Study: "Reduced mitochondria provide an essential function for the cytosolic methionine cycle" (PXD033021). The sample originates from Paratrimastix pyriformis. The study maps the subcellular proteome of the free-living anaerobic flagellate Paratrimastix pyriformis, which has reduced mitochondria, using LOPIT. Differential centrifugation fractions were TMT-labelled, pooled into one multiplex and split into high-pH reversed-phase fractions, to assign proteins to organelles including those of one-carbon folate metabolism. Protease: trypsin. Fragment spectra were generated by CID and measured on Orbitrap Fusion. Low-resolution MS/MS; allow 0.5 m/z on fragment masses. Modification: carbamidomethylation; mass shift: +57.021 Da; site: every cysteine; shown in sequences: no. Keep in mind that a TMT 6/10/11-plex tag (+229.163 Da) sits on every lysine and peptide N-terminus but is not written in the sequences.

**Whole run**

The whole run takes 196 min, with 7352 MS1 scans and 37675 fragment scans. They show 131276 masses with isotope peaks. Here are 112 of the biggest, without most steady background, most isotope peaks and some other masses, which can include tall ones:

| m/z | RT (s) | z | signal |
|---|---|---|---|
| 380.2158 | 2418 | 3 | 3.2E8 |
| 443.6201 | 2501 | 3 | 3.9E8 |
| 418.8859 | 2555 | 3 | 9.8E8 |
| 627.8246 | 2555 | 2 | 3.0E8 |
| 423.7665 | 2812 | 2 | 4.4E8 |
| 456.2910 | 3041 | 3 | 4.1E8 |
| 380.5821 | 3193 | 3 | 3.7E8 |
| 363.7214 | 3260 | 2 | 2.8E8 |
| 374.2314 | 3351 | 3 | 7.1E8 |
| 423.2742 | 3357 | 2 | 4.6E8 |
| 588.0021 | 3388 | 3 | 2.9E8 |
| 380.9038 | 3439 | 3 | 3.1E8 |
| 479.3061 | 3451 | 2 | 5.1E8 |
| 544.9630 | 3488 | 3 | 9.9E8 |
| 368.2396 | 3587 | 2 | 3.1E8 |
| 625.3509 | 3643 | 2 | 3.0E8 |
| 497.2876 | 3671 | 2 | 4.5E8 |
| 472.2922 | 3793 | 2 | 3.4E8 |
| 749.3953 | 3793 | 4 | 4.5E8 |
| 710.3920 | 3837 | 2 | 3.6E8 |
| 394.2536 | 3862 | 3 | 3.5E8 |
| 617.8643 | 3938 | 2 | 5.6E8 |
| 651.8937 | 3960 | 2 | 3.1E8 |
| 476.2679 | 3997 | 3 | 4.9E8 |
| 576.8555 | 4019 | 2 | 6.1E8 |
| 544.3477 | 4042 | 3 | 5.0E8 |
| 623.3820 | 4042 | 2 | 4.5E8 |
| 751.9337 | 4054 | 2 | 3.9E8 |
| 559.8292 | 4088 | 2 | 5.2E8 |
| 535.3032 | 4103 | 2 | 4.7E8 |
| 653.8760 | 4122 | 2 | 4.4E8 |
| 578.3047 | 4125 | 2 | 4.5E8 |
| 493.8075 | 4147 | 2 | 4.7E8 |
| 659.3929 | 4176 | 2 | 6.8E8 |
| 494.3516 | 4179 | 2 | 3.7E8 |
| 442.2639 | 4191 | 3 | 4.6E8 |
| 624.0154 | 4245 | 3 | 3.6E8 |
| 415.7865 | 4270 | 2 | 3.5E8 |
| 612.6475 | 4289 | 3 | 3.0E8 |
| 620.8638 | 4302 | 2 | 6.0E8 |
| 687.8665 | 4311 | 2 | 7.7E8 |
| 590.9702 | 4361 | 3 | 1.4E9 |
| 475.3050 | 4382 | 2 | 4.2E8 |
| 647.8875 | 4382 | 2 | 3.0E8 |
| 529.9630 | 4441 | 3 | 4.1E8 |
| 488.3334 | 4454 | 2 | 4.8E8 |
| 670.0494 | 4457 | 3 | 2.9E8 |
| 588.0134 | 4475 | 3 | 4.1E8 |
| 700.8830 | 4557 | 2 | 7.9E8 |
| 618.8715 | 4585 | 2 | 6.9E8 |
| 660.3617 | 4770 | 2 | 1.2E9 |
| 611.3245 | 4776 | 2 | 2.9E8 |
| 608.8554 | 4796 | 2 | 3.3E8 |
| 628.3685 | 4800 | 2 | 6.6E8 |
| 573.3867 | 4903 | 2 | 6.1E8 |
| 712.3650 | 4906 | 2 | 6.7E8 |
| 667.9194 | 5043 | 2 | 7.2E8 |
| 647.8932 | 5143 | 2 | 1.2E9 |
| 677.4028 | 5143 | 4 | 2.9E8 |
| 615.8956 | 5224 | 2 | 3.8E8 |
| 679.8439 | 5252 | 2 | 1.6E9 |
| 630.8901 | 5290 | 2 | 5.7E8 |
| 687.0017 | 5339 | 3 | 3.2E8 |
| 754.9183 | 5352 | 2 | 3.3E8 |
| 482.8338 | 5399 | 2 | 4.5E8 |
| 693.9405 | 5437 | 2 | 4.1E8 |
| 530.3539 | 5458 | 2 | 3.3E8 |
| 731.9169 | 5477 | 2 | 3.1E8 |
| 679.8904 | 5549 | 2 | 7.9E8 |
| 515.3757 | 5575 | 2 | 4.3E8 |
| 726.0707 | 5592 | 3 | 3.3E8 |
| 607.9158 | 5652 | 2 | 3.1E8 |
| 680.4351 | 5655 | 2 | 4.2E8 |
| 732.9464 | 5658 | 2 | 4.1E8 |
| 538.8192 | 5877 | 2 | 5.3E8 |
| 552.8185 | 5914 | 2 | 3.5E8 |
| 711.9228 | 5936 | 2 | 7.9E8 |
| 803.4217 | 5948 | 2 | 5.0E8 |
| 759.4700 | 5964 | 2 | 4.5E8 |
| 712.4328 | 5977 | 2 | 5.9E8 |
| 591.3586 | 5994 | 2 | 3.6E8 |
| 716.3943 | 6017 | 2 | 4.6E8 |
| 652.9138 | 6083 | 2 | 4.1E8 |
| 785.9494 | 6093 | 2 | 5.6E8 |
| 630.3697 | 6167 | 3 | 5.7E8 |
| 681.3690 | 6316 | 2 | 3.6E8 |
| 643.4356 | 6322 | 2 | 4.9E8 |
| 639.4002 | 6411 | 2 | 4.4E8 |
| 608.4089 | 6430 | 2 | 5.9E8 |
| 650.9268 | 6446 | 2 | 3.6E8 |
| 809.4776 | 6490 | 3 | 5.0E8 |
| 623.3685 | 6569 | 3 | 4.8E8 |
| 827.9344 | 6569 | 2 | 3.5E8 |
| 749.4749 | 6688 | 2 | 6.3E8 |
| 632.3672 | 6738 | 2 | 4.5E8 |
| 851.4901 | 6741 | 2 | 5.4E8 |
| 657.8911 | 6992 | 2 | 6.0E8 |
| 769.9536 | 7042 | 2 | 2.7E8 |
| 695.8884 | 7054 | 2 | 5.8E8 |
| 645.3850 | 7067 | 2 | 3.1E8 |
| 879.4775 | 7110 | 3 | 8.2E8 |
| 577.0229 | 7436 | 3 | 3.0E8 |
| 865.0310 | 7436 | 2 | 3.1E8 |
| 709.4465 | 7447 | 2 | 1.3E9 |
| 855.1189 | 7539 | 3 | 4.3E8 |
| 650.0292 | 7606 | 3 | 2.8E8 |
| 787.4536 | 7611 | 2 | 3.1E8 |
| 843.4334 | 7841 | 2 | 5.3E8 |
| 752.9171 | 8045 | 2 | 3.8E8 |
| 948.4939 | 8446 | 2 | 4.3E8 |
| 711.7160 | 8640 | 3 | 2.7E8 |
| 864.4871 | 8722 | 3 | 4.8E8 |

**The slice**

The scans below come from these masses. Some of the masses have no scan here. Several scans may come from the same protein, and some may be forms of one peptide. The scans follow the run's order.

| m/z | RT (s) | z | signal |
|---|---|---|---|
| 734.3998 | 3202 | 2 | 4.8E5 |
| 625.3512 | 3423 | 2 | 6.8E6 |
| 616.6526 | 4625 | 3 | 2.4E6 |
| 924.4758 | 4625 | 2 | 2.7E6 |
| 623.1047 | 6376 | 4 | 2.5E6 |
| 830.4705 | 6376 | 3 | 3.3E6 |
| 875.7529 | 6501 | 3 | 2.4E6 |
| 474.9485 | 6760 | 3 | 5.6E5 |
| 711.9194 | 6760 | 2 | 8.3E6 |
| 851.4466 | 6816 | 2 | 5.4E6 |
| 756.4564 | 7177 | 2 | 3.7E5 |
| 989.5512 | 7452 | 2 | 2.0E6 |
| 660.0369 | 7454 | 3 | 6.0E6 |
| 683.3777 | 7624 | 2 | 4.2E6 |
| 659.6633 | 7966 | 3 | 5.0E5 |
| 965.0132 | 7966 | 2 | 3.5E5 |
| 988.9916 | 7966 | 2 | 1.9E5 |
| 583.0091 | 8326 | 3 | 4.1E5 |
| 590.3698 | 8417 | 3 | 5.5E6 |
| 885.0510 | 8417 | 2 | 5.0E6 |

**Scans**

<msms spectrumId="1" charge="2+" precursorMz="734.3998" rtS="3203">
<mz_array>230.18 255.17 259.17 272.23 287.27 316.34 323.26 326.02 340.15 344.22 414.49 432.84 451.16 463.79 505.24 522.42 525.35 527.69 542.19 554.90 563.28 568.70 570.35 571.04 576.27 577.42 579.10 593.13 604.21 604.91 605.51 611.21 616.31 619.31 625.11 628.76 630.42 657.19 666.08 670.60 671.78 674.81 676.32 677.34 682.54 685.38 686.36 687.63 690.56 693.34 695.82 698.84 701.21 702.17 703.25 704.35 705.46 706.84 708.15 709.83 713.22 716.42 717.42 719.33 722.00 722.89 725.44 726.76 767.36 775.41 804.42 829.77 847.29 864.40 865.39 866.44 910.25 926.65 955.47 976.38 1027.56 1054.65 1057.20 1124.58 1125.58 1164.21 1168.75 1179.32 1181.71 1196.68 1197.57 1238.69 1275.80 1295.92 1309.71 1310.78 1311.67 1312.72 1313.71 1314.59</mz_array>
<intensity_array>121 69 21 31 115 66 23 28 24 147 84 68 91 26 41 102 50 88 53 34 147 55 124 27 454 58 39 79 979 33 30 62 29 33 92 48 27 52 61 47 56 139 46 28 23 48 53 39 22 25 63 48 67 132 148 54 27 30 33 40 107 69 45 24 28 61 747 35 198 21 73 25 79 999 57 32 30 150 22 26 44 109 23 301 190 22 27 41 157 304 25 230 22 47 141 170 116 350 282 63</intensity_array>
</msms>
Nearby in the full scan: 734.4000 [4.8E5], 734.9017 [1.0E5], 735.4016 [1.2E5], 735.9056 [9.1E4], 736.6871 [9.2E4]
Rank 1: GGPYPPQQAAPR
Confidence: very strong
Peaks accounted for:
255.17 → y2-NH3
259.17 → a1
272.23 → y2
287.27 → b1
316.34 → a2
344.22 → b2
414.49 → y4
525.35 → y5-NH3
542.19 → y5
576.27 → a4
604.21 → b4
725.44 → precursor-H2O²⁺
767.36 → y7
864.40 → y8
865.39 → y8 13C
926.65 → b7
1027.56 → y9
1054.65 → b8
1124.58 → y10
1181.71 → y11
1196.68 → b10
1197.57 → b10 13C
1275.80 → b11-H2O

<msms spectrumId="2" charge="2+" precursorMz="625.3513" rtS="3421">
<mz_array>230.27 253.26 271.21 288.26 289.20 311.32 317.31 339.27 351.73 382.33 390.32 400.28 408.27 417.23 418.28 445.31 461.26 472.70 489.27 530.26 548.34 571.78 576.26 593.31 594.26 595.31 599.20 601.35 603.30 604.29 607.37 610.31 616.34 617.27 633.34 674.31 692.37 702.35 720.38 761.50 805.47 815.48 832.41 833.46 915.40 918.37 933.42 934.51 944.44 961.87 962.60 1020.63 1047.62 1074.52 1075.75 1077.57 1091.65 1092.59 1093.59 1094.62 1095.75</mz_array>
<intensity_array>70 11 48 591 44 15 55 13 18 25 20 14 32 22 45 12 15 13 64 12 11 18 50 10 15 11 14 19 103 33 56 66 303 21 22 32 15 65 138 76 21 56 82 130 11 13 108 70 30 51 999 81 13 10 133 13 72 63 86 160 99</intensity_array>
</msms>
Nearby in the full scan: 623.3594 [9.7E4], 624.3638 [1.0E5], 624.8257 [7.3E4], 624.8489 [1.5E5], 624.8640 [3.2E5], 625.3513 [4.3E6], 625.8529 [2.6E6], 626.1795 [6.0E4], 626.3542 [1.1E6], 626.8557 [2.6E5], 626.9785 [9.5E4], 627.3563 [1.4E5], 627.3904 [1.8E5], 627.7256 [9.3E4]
Rank 1: STASGSIEIR
Confidence: very strong
Peaks accounted for:
271.21 → y2-NH3
288.26 → y2
317.31 → b1
417.23 → y3
418.28 → b2
489.27 → b3
576.26 → b4
616.34 → precursor-H2O²⁺
633.34 → b5
674.31 → y6
702.35 → b6-H2O
720.38 → b6
761.50 → y7
805.47 → a7
832.41 → y8
833.46 → b7
933.42 → y9
944.44 → b8-H2O
962.60 → b8
1075.75 → b9

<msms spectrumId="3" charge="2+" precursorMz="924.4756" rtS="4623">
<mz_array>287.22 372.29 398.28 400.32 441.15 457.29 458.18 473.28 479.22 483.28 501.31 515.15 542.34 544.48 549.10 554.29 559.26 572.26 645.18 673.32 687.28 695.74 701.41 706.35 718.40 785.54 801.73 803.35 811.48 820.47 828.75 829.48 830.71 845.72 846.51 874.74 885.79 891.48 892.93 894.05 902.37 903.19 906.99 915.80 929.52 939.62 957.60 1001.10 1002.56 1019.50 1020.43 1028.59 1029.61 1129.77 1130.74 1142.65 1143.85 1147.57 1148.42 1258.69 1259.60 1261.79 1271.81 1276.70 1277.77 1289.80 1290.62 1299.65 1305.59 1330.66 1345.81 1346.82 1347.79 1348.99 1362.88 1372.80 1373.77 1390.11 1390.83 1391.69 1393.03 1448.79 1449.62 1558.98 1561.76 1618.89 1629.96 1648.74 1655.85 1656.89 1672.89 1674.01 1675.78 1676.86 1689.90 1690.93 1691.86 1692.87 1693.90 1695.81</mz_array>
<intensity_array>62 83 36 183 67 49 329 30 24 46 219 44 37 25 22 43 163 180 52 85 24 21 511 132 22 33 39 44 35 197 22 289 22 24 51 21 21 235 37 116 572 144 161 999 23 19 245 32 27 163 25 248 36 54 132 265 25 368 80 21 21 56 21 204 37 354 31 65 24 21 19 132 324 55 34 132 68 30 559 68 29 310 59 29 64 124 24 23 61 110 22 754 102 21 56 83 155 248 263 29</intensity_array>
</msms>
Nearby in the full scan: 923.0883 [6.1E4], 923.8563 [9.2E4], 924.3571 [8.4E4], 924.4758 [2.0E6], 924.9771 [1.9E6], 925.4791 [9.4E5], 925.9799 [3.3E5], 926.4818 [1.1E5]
Rank 1: GLTAEQQANFTPADR
Confidence: very strong
Peaks accounted for:
287.22 → b1
372.29 → a2
400.32 → b2
441.15 → y4-NH3
458.18 → y4
473.28 → a3
483.28 → b3-H2O
501.31 → b3
542.34 → y5-NH3
544.48 → a4
559.26 → y5
572.26 → b4
701.41 → b5
706.35 → y6
803.35 → y7-NH3
811.48 → b6-H2O
820.47 → y7
829.48 → b6
891.48 → y8
915.80 → precursor-H2O²⁺
939.62 → b7-H2O
957.60 → b7
1002.56 → y9-NH3
1019.50 → y9
1020.43 → y9 13C
1028.59 → b8
1029.61 → b8 13C
1142.65 → b9
1147.57 → y10
1148.42 → y10 13C
1258.69 → y11-H2O
1259.60 → y11-NH3
1271.81 → b10-H2O
1276.70 → y11
1277.77 → y11 13C
1289.80 → b10
1290.62 → b10 13C
1330.66 → y12-NH3
1347.79 → y12
1372.80 → b11-H2O
1390.83 → b11
1391.69 → b11 13C
1448.79 → y13
1449.62 → y13 13C
1558.98 → b13
1561.76 → y14
1655.85 → b14-H2O
1656.89 → b14-NH3
1674.01 → b14

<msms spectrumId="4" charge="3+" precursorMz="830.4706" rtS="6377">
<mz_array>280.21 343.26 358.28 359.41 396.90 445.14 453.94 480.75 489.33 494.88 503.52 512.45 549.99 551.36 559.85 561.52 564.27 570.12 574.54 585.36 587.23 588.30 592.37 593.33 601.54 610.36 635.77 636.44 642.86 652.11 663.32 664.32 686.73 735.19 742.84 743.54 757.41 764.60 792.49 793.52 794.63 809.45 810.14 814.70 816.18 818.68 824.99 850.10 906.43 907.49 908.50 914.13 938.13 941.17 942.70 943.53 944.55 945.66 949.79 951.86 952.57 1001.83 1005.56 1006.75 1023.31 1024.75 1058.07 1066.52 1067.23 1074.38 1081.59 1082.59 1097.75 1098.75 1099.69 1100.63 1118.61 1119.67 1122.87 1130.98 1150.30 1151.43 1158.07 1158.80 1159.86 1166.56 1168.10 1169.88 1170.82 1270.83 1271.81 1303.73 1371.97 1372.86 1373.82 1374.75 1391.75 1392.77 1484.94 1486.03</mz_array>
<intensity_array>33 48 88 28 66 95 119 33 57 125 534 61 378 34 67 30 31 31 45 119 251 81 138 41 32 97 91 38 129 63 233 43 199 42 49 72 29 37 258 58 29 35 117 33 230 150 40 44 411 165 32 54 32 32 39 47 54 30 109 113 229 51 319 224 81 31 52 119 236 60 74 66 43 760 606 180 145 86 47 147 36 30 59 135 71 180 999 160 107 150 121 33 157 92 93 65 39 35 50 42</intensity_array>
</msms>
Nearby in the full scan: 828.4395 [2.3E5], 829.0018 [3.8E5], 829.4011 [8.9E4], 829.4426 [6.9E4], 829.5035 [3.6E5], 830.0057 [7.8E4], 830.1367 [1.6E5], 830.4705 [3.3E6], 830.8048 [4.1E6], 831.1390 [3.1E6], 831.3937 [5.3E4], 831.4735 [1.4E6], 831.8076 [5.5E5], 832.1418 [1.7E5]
Rank 1: QSFAENVLTTAPGKPFPAR
Confidence: very strong
Peaks accounted for:
343.26 → y3
358.28 → b1
359.41 → b1 13C
445.14 → b2
453.94 → b6²⁺
503.52 → b7²⁺
549.99 → y8²⁺
564.27 → a3
585.36 → y9²⁺
587.23 → y5
588.30 → y5 13C
592.37 → b3
593.33 → b3 13C
610.36 → b9²⁺
635.77 → y10²⁺
663.32 → b4
664.32 → b4 13C
686.73 → y11²⁺
792.49 → b5 or y13²⁺
906.43 → b6
907.49 → b6 13C
914.13 → y15²⁺
944.55 → y6
945.66 → y6 13C
949.79 → y16²⁺
1001.83 → y7
1005.56 → b7
1006.75 → b7 13C
1023.31 → y17²⁺
1066.52 → y18²⁺
1074.38 → b16²⁺
1098.75 → y8
1099.69 → y8 13C
1118.61 → b8
1119.67 → b8 13C
1122.87 → b17²⁺
1169.88 → y9
1170.82 → y9 13C
1270.83 → y10
1271.81 → y10 13C
1371.97 → y11
1372.86 → y11 13C
1373.82 → b11-H2O
1391.75 → b11
1392.77 → b11 13C
1484.94 → y12
1486.03 → y12 13C

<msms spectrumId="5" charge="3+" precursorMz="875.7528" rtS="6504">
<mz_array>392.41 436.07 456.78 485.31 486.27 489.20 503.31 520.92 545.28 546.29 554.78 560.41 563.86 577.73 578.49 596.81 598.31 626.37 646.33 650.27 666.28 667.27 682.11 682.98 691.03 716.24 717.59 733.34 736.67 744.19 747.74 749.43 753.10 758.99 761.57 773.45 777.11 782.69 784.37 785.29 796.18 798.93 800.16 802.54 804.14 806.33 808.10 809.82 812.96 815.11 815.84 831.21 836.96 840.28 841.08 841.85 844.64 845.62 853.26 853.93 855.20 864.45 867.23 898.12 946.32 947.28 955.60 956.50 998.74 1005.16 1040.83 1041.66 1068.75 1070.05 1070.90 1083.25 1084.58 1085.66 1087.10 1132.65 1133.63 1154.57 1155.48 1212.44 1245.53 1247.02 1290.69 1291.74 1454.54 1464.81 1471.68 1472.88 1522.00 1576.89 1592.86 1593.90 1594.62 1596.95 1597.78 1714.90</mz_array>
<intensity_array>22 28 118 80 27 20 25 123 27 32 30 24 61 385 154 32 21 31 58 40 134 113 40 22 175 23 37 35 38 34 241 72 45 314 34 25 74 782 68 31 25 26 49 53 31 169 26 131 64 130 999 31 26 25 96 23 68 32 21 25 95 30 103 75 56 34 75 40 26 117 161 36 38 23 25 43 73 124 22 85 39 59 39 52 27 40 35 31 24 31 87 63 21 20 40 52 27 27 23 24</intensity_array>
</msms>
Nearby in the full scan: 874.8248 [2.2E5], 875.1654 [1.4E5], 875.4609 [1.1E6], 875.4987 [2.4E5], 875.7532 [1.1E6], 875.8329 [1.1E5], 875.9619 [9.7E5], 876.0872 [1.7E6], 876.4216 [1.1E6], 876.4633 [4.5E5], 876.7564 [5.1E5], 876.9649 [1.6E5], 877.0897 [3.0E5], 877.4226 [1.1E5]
Rank 1: DTVTHEGANPELWDDVAGHAVY
Confidence: very strong
Peaks accounted for:
456.78 → b6²⁺
485.31 → b7²⁺
489.20 → y4
520.92 → b8²⁺
545.28 → b3
546.29 → y5
577.73 → b9²⁺
646.33 → b4
691.03 → b11²⁺
736.67 → y13²⁺
747.74 → b12²⁺
758.99 → b19³⁺
782.69 → b20³⁺
815.84 → b21³⁺
898.12 → b14²⁺
955.60 → b15²⁺
1005.16 → b16²⁺
1040.83 → b17²⁺ or b8
1132.65 → y10
1133.63 → y10 13C
1154.57 → b9
1155.48 → b9 13C
1471.68 → y13

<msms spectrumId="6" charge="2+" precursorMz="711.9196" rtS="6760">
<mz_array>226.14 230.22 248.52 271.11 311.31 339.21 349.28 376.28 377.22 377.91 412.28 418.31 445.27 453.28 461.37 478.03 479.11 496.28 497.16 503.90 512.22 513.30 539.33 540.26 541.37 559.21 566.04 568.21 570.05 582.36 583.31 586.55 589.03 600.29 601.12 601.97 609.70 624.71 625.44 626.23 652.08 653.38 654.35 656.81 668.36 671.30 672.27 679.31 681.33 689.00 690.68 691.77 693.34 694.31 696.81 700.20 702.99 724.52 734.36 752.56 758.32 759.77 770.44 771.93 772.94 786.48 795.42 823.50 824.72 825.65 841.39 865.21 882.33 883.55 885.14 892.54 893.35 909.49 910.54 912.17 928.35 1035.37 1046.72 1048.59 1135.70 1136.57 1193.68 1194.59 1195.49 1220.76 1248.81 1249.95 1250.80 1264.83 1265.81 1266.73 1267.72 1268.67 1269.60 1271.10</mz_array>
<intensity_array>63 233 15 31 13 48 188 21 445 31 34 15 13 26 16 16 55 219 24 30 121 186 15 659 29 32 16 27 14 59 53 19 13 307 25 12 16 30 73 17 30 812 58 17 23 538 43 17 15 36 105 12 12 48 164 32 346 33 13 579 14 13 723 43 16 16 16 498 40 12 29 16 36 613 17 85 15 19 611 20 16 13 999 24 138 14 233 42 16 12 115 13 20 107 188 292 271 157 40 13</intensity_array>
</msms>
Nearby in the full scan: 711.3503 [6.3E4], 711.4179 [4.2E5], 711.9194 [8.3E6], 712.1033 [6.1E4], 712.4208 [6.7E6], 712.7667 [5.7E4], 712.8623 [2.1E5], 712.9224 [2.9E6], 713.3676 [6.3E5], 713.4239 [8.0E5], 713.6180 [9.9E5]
Rank 1: FYIVASPQLR
Confidence: very strong
Peaks accounted for:
271.11 → y2-NH3
349.28 → a1
377.22 → b1
496.28 → y4-NH3
497.16 → y4-NH3 13C
512.22 → a2
513.30 → y4
540.26 → b2
541.37 → b2 13C
582.36 → y5-H2O
600.29 → y5
601.12 → y5 13C
625.44 → a3
653.38 → b3
671.30 → y6
672.27 → y6 13C
702.99 → precursor-H2O²⁺
724.52 → a4
752.56 → b4
770.44 → y7
823.50 → b5
883.55 → y8
892.54 → b6-H2O
893.35 → b6-H2O 13C
910.54 → b6
1046.72 → y9
1135.70 → b8
1136.57 → b8 13C
1248.81 → b9
1249.95 → b9 13C

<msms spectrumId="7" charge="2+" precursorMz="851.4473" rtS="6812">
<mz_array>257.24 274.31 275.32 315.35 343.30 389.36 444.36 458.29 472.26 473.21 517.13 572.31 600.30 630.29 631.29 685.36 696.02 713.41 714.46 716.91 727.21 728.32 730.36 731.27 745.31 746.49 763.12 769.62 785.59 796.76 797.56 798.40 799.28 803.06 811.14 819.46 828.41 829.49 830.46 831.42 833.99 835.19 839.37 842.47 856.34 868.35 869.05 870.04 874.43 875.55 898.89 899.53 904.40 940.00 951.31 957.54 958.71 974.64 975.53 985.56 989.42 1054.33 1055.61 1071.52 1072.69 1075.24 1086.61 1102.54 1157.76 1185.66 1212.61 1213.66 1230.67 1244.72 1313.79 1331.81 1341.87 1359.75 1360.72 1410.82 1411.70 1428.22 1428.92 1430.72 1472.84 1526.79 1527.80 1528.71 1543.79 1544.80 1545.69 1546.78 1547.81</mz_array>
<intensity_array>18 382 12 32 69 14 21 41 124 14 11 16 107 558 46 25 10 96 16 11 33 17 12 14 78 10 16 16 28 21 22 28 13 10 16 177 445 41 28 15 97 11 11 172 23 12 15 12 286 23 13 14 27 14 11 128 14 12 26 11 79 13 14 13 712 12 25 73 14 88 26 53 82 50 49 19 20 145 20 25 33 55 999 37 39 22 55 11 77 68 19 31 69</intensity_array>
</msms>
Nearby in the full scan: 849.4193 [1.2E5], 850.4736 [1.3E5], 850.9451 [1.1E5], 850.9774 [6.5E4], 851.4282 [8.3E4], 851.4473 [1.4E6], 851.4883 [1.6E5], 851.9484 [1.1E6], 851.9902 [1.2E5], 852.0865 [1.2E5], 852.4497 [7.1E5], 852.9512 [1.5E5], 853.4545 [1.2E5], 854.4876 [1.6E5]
Rank 1: LEQLDEDLQDVR
Confidence: very strong
Peaks accounted for:
274.31 → y2
315.35 → a1
343.30 → b1
444.36 → a2
472.26 → b2
473.21 → b2 13C
600.30 → b3
630.29 → y5
631.29 → y5 13C
685.36 → a4
713.41 → b4
714.46 → b4 13C
745.31 → y6
746.49 → y6 13C
828.41 → b5
829.49 → b5 13C
842.47 → precursor-H2O²⁺
856.34 → y7-H2O
874.43 → y7
875.55 → y7 13C
957.54 → b6
958.71 → b6 13C
989.42 → y8
1072.69 → b7
1102.54 → y9
1185.66 → b8
1212.61 → y10-H2O
1213.66 → y10-NH3
1230.67 → y10
1313.79 → b9
1359.75 → y11
1360.72 → y11 13C
1410.82 → b10-H2O
1411.70 → b10-NH3
1428.92 → b10
1527.80 → b11
1528.71 → b11 13C

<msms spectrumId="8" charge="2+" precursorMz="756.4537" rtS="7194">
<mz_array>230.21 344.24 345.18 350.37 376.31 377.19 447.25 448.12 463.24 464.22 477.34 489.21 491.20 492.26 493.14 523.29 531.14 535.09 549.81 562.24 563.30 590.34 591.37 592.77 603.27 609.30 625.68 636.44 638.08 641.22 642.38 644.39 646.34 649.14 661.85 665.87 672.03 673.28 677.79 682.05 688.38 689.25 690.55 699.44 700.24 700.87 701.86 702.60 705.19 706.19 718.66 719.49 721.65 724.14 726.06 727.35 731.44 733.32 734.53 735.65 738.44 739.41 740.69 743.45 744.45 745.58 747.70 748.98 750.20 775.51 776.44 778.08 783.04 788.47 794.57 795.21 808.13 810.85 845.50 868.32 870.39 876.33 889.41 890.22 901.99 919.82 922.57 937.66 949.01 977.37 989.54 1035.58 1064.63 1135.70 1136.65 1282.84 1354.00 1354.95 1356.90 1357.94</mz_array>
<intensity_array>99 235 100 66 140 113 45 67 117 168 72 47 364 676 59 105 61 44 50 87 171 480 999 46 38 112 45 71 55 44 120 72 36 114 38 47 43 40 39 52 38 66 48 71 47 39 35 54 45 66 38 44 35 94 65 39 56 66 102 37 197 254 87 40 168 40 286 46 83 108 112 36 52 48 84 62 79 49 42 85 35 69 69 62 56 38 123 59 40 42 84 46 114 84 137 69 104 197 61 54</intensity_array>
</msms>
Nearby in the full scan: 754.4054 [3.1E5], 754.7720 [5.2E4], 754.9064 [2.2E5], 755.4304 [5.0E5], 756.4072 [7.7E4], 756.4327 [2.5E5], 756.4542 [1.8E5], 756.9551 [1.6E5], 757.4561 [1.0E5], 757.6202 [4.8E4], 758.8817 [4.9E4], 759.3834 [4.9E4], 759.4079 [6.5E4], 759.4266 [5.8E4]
Rank 1: FASNINLFK
Confidence: strong
Peaks accounted for:
376.31 → y1
377.19 → b1
523.29 → y2
636.44 → y3
744.45 → b5-H2O
745.58 → b5-H2O 13C
747.70 → precursor-H2O²⁺
845.50 → y5-H2O
989.54 → b7
1064.63 → y7
1135.70 → y8
1136.65 → b8

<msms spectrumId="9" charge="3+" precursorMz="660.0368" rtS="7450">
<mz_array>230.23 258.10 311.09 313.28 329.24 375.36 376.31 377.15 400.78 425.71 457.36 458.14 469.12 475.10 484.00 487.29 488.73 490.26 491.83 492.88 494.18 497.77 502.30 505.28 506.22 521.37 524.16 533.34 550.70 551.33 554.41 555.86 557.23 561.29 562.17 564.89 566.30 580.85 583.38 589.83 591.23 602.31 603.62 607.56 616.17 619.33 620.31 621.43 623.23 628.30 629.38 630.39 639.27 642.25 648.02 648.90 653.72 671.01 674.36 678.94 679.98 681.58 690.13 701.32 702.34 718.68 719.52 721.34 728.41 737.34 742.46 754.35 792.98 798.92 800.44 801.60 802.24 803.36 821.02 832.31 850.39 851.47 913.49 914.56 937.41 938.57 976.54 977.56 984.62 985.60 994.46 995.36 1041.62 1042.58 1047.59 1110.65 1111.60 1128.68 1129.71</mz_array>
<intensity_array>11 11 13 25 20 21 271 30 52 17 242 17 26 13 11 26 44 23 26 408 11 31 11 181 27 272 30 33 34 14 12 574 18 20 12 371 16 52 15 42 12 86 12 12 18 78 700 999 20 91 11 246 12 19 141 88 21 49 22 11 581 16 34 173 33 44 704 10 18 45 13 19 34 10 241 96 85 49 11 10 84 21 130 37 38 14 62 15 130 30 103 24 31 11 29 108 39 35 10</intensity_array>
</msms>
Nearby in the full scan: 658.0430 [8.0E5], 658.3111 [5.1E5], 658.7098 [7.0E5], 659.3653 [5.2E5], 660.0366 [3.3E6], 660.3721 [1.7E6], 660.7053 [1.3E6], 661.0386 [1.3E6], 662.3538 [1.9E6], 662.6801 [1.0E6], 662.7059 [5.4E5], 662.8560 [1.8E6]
Rank 1: VSDGLVLAGSMVDEK
Confidence: very strong
Peaks accounted for:
329.24 → b1
376.31 → y1
377.15 → y1 13C
457.36 → b7²⁺
487.29 → y2-H2O
492.88 → b8²⁺
497.77 → y7²⁺
505.28 → y2
506.22 → y2 13C
521.37 → b9²⁺
533.34 → y8²⁺
555.86 → b10-H2O²⁺
564.89 → b10²⁺
589.83 → y9²⁺
602.31 → y3-H2O
620.31 → y3
621.43 → b11-H2O²⁺
630.39 → b11²⁺ or y10-H2O²⁺
679.98 → b12²⁺
701.32 → b5
719.52 → y4
737.34 → b13²⁺
800.44 → b6
801.60 → b6 13C
802.24 → b14²⁺
850.39 → y5
851.47 → y5 13C
913.49 → b7
914.56 → b7 13C
937.41 → y6
938.57 → y6 13C
984.62 → b8
985.60 → b8 13C
994.46 → y7
995.36 → y7 13C
1041.62 → b9
1042.58 → b9 13C
1110.65 → b10-H2O
1111.60 → b10-H2O 13C
1128.68 → b10
1129.71 → b10 13C

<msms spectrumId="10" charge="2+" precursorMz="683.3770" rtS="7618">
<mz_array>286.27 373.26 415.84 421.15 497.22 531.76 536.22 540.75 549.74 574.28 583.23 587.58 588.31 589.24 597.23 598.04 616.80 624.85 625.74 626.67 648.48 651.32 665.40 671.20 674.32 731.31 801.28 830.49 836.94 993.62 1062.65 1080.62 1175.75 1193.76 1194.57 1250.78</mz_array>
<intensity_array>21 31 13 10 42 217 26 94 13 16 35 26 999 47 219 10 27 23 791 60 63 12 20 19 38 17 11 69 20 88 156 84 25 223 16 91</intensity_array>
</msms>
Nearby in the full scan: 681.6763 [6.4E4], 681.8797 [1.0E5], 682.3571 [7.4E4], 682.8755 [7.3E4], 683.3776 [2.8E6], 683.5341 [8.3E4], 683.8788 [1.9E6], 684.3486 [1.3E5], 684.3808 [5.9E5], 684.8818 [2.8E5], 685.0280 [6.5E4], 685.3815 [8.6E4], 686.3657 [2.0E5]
Rank 1: ALTTDVYSIGP
Confidence: very strong
Peaks accounted for:
286.27 → y3
373.26 → y4
536.22 → y5
588.31 → a4
674.32 → precursor-H2O²⁺
830.49 → b6
993.62 → b7
1062.65 → b8-H2O
1080.62 → b8
1175.75 → b9-H2O
1193.76 → b9
1194.57 → b9 13C
1250.78 → b10

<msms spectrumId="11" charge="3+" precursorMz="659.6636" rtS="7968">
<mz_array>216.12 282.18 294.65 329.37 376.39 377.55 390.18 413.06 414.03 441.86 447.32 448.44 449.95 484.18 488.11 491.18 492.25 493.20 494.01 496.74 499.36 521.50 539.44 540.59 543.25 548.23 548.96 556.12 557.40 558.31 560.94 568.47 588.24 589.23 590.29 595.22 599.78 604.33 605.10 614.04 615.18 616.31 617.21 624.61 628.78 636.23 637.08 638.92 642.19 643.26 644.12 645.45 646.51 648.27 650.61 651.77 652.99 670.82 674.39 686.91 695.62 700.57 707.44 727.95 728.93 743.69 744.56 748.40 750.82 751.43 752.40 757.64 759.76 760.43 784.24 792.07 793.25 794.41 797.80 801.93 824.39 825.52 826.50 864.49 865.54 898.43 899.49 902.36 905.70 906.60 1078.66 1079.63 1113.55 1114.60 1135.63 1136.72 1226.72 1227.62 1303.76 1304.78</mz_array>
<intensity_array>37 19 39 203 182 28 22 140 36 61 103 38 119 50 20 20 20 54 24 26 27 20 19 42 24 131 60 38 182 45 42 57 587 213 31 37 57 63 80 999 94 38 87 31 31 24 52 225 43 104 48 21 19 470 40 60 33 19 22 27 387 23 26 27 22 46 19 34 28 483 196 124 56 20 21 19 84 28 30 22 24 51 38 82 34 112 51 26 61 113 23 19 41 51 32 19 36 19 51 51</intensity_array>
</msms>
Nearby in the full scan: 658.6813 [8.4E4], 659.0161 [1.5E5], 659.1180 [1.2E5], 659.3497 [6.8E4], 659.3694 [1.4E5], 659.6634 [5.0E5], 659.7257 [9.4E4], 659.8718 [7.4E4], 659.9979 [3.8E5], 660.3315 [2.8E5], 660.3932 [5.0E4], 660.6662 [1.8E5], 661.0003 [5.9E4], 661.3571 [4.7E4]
Rank 1: FCDVFSQLYPTNTR
Confidence: very strong
Peaks accounted for:
376.39 → y6²⁺ or b4²⁺
390.18 → y3
449.95 → b5²⁺
496.74 → y8²⁺
548.23 → b7-H2O²⁺
557.40 → b7²⁺
588.24 → y5
589.23 → y5 13C
605.10 → b8-H2O²⁺ or y10-H2O²⁺
614.04 → y10²⁺ or b8²⁺
695.62 → b9²⁺
751.43 → y6 or b4
864.49 → y7
865.54 → y7 13C
898.43 → b5
899.49 → b5 13C
1113.55 → b7

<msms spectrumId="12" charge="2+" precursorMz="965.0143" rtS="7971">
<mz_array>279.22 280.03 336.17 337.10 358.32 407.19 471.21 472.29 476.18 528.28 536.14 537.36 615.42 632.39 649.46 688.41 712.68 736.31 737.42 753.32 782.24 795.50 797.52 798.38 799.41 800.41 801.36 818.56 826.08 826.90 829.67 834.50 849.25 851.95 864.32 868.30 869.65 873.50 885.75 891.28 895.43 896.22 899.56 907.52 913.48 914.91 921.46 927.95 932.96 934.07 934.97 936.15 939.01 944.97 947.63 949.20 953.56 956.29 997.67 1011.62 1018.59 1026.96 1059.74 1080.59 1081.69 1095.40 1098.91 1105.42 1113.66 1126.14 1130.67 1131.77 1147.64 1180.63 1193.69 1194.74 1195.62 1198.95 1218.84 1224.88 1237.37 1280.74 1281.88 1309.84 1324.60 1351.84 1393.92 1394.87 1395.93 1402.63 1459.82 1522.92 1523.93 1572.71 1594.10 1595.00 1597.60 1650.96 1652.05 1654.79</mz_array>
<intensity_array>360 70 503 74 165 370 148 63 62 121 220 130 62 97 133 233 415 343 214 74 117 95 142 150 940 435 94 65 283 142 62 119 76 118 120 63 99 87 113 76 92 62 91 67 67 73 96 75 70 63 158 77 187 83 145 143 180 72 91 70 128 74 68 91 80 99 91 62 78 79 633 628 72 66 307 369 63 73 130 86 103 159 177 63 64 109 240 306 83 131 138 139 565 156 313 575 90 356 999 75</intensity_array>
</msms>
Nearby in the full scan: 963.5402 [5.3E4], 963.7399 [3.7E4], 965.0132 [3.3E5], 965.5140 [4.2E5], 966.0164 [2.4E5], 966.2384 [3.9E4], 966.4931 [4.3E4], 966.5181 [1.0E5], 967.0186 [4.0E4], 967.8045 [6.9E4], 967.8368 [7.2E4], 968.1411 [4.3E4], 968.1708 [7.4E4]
Rank 1: QLGPSSPPSLSIEAGPY
Confidence: very strong
Peaks accounted for:
279.22 → y2
336.17 → y3
358.32 → b1
407.19 → y4
471.21 → b2
472.29 → b2 13C
528.28 → b3
536.14 → y5
649.46 → y6
712.68 → b5
736.31 → y7
737.42 → y7 13C
799.41 → b6
800.41 → b6 13C
956.29 → precursor-H2O²⁺
1080.59 → b9
1130.67 → y11
1193.69 → b10
1280.74 → b11
1393.92 → b12
1522.92 → b13
1594.10 → b14
1650.96 → b15

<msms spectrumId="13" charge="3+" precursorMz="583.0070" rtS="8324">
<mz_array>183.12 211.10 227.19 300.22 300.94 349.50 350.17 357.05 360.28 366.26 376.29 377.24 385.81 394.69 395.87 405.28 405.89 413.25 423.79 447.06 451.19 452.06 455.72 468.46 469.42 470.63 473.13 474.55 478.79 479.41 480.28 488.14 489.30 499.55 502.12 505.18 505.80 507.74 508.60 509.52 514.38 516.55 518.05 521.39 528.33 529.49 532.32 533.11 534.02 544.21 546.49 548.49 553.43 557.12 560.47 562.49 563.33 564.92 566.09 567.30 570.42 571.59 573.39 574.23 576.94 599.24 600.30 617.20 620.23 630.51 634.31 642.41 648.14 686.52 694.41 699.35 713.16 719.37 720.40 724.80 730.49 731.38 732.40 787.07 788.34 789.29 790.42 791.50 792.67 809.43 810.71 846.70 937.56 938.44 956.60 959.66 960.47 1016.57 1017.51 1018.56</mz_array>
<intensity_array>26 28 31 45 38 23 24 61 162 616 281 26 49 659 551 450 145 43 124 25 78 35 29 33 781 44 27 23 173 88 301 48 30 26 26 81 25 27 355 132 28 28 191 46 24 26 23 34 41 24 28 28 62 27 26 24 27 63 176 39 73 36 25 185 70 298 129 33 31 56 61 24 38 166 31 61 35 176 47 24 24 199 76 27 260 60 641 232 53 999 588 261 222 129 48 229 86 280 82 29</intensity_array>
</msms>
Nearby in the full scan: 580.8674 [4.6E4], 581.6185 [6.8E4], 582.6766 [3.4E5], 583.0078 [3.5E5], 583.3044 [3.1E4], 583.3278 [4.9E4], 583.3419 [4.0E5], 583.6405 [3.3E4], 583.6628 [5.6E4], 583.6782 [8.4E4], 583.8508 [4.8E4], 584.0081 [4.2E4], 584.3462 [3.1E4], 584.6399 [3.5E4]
Rank 1: LDALGFLGPEEK
Confidence: very strong
Peaks accounted for:
366.26 → y4²⁺
376.29 → y1
377.24 → y1 13C
394.69 → y5²⁺
423.79 → b6²⁺
480.28 → b7²⁺
505.18 → y2
508.60 → b8²⁺
634.31 → y3
642.41 → b4
686.52 → b11²⁺
699.35 → b5
731.38 → y4
732.40 → y4 13C
788.34 → y5
789.29 → y5 13C
846.70 → b6
959.66 → b7
960.47 → b7 13C
1016.57 → b8
1017.51 → b8 13C

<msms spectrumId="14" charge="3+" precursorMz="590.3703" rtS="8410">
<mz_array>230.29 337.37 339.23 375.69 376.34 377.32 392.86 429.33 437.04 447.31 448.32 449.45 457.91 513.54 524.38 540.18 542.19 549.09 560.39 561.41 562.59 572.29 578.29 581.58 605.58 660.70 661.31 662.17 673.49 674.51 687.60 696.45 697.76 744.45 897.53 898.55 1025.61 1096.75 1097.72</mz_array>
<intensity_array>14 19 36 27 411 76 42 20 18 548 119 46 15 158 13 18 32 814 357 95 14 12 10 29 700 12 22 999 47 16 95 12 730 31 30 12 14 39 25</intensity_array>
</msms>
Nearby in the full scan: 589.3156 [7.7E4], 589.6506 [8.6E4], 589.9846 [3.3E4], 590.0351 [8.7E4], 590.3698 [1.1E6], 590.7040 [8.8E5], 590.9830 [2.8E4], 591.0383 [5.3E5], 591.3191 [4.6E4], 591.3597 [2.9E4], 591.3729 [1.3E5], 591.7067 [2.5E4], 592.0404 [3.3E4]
Rank 1: TQIDPLQAILAK
Confidence: very strong
Peaks accounted for:
376.34 → y1
377.32 → y1 13C
392.86 → b5²⁺
429.33 → y2-H2O
447.31 → y2
448.32 → y2 13C
513.54 → b7²⁺
549.09 → b8²⁺
560.39 → y3
561.41 → y3 13C
605.58 → b9²⁺
662.17 → b10²⁺
673.49 → y4
674.51 → y4 13C
697.76 → b11²⁺
744.45 → y5
897.53 → b6
898.55 → b6 13C
1025.61 → b7
1096.75 → b8
1097.72 → b8 13C

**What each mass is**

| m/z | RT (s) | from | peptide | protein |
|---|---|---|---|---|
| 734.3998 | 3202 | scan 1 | GGPYPPQQAAPR | Eukaryotic translation initiation factor 4G (A0ABQ8URW8) |
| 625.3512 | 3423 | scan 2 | STASGSIEIR | Coatomer subunit delta (CopD) (A0ABQ8UPI1) |
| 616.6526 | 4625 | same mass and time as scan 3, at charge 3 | GLTAEQQANFTPADR | Eukaryotic translation initiation factor 4G (A0ABQ8URW8) |
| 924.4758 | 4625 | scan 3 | GLTAEQQANFTPADR | Eukaryotic translation initiation factor 4G (A0ABQ8URW8) |
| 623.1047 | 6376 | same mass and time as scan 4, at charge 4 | QSFAENVLTTAPGKPFPAR | Coatomer subunit delta (CopD) (A0ABQ8UPI1) |
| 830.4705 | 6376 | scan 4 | QSFAENVLTTAPGKPFPAR | Coatomer subunit delta (CopD) (A0ABQ8UPI1) |
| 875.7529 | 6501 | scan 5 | DTVTHEGANPELWDDVAGHAVY | Eukaryotic translation initiation factor 4G (A0ABQ8URW8) |
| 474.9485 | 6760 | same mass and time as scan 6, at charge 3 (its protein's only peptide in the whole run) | FYIVASPQLR | (d)CMP kinase (A0ABQ8USD4) (rests on one peptide) |
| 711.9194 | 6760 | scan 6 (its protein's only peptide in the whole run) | FYIVASPQLR | (d)CMP kinase (A0ABQ8USD4) (rests on one peptide) |
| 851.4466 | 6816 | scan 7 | LEQLDEDLQDVR | 25.3 kDa vesicle transport protein (A0ABQ8UT58) |
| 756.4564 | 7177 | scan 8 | FASNINLFK | Eukaryotic translation initiation factor 4G (A0ABQ8URW8) |
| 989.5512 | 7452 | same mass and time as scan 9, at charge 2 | VSDGLVLAGSMVDEK | 25.3 kDa vesicle transport protein (A0ABQ8UT58) |
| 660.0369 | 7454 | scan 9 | VSDGLVLAGSMVDEK | 25.3 kDa vesicle transport protein (A0ABQ8UT58) |
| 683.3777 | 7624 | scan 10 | ALTTDVYSIGP | Coatomer subunit delta (CopD) (A0ABQ8UPI1) |
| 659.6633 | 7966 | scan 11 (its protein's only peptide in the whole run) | FCDVFSQLYPTNTR | C3H1-type domain-containing protein (A0ABQ8UD84) (rests on one peptide) |
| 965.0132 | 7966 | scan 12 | QLGPSSPPSLSIEAGPY | 25.3 kDa vesicle transport protein (A0ABQ8UT58) |
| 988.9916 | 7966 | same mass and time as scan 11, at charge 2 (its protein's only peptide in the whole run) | FCDVFSQLYPTNTR | C3H1-type domain-containing protein (A0ABQ8UD84) (rests on one peptide) |
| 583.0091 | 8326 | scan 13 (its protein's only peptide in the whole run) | LDALGFLGPEEK | Calmodulin-lysine N-methyltransferase (A0ABQ8UF70) (rests on one peptide) |
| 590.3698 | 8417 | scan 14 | TQIDPLQAILAK | Eukaryotic translation initiation factor 4G (A0ABQ8URW8) |
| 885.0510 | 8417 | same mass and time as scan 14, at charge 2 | TQIDPLQAILAK | Eukaryotic translation initiation factor 4G (A0ABQ8URW8) |

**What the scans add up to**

- Scans 1, 3, 5, 8 and 14: 5 peptides of Eukaryotic translation initiation factor 4G (PAPYR_1561, A0ABQ8URW8). These scans cover residues 367-378, 502-516, 802-813, 1006-1027 and 1103-1111 of its 1333 residues.
- Scans 2, 4 and 10: 3 peptides of Coatomer subunit delta (CopD) (PAPYR_2527, A0ABQ8UPI1). These scans cover residues 157-175, 250-259 and 280-290 of its 290 residues.
- Scans 7, 9 and 12: 3 peptides of 25.3 kDa vesicle transport protein (PAPYR_937, A0ABQ8UT58). These scans cover residues 11-25, 42-58 and 133-144 of its 215 residues.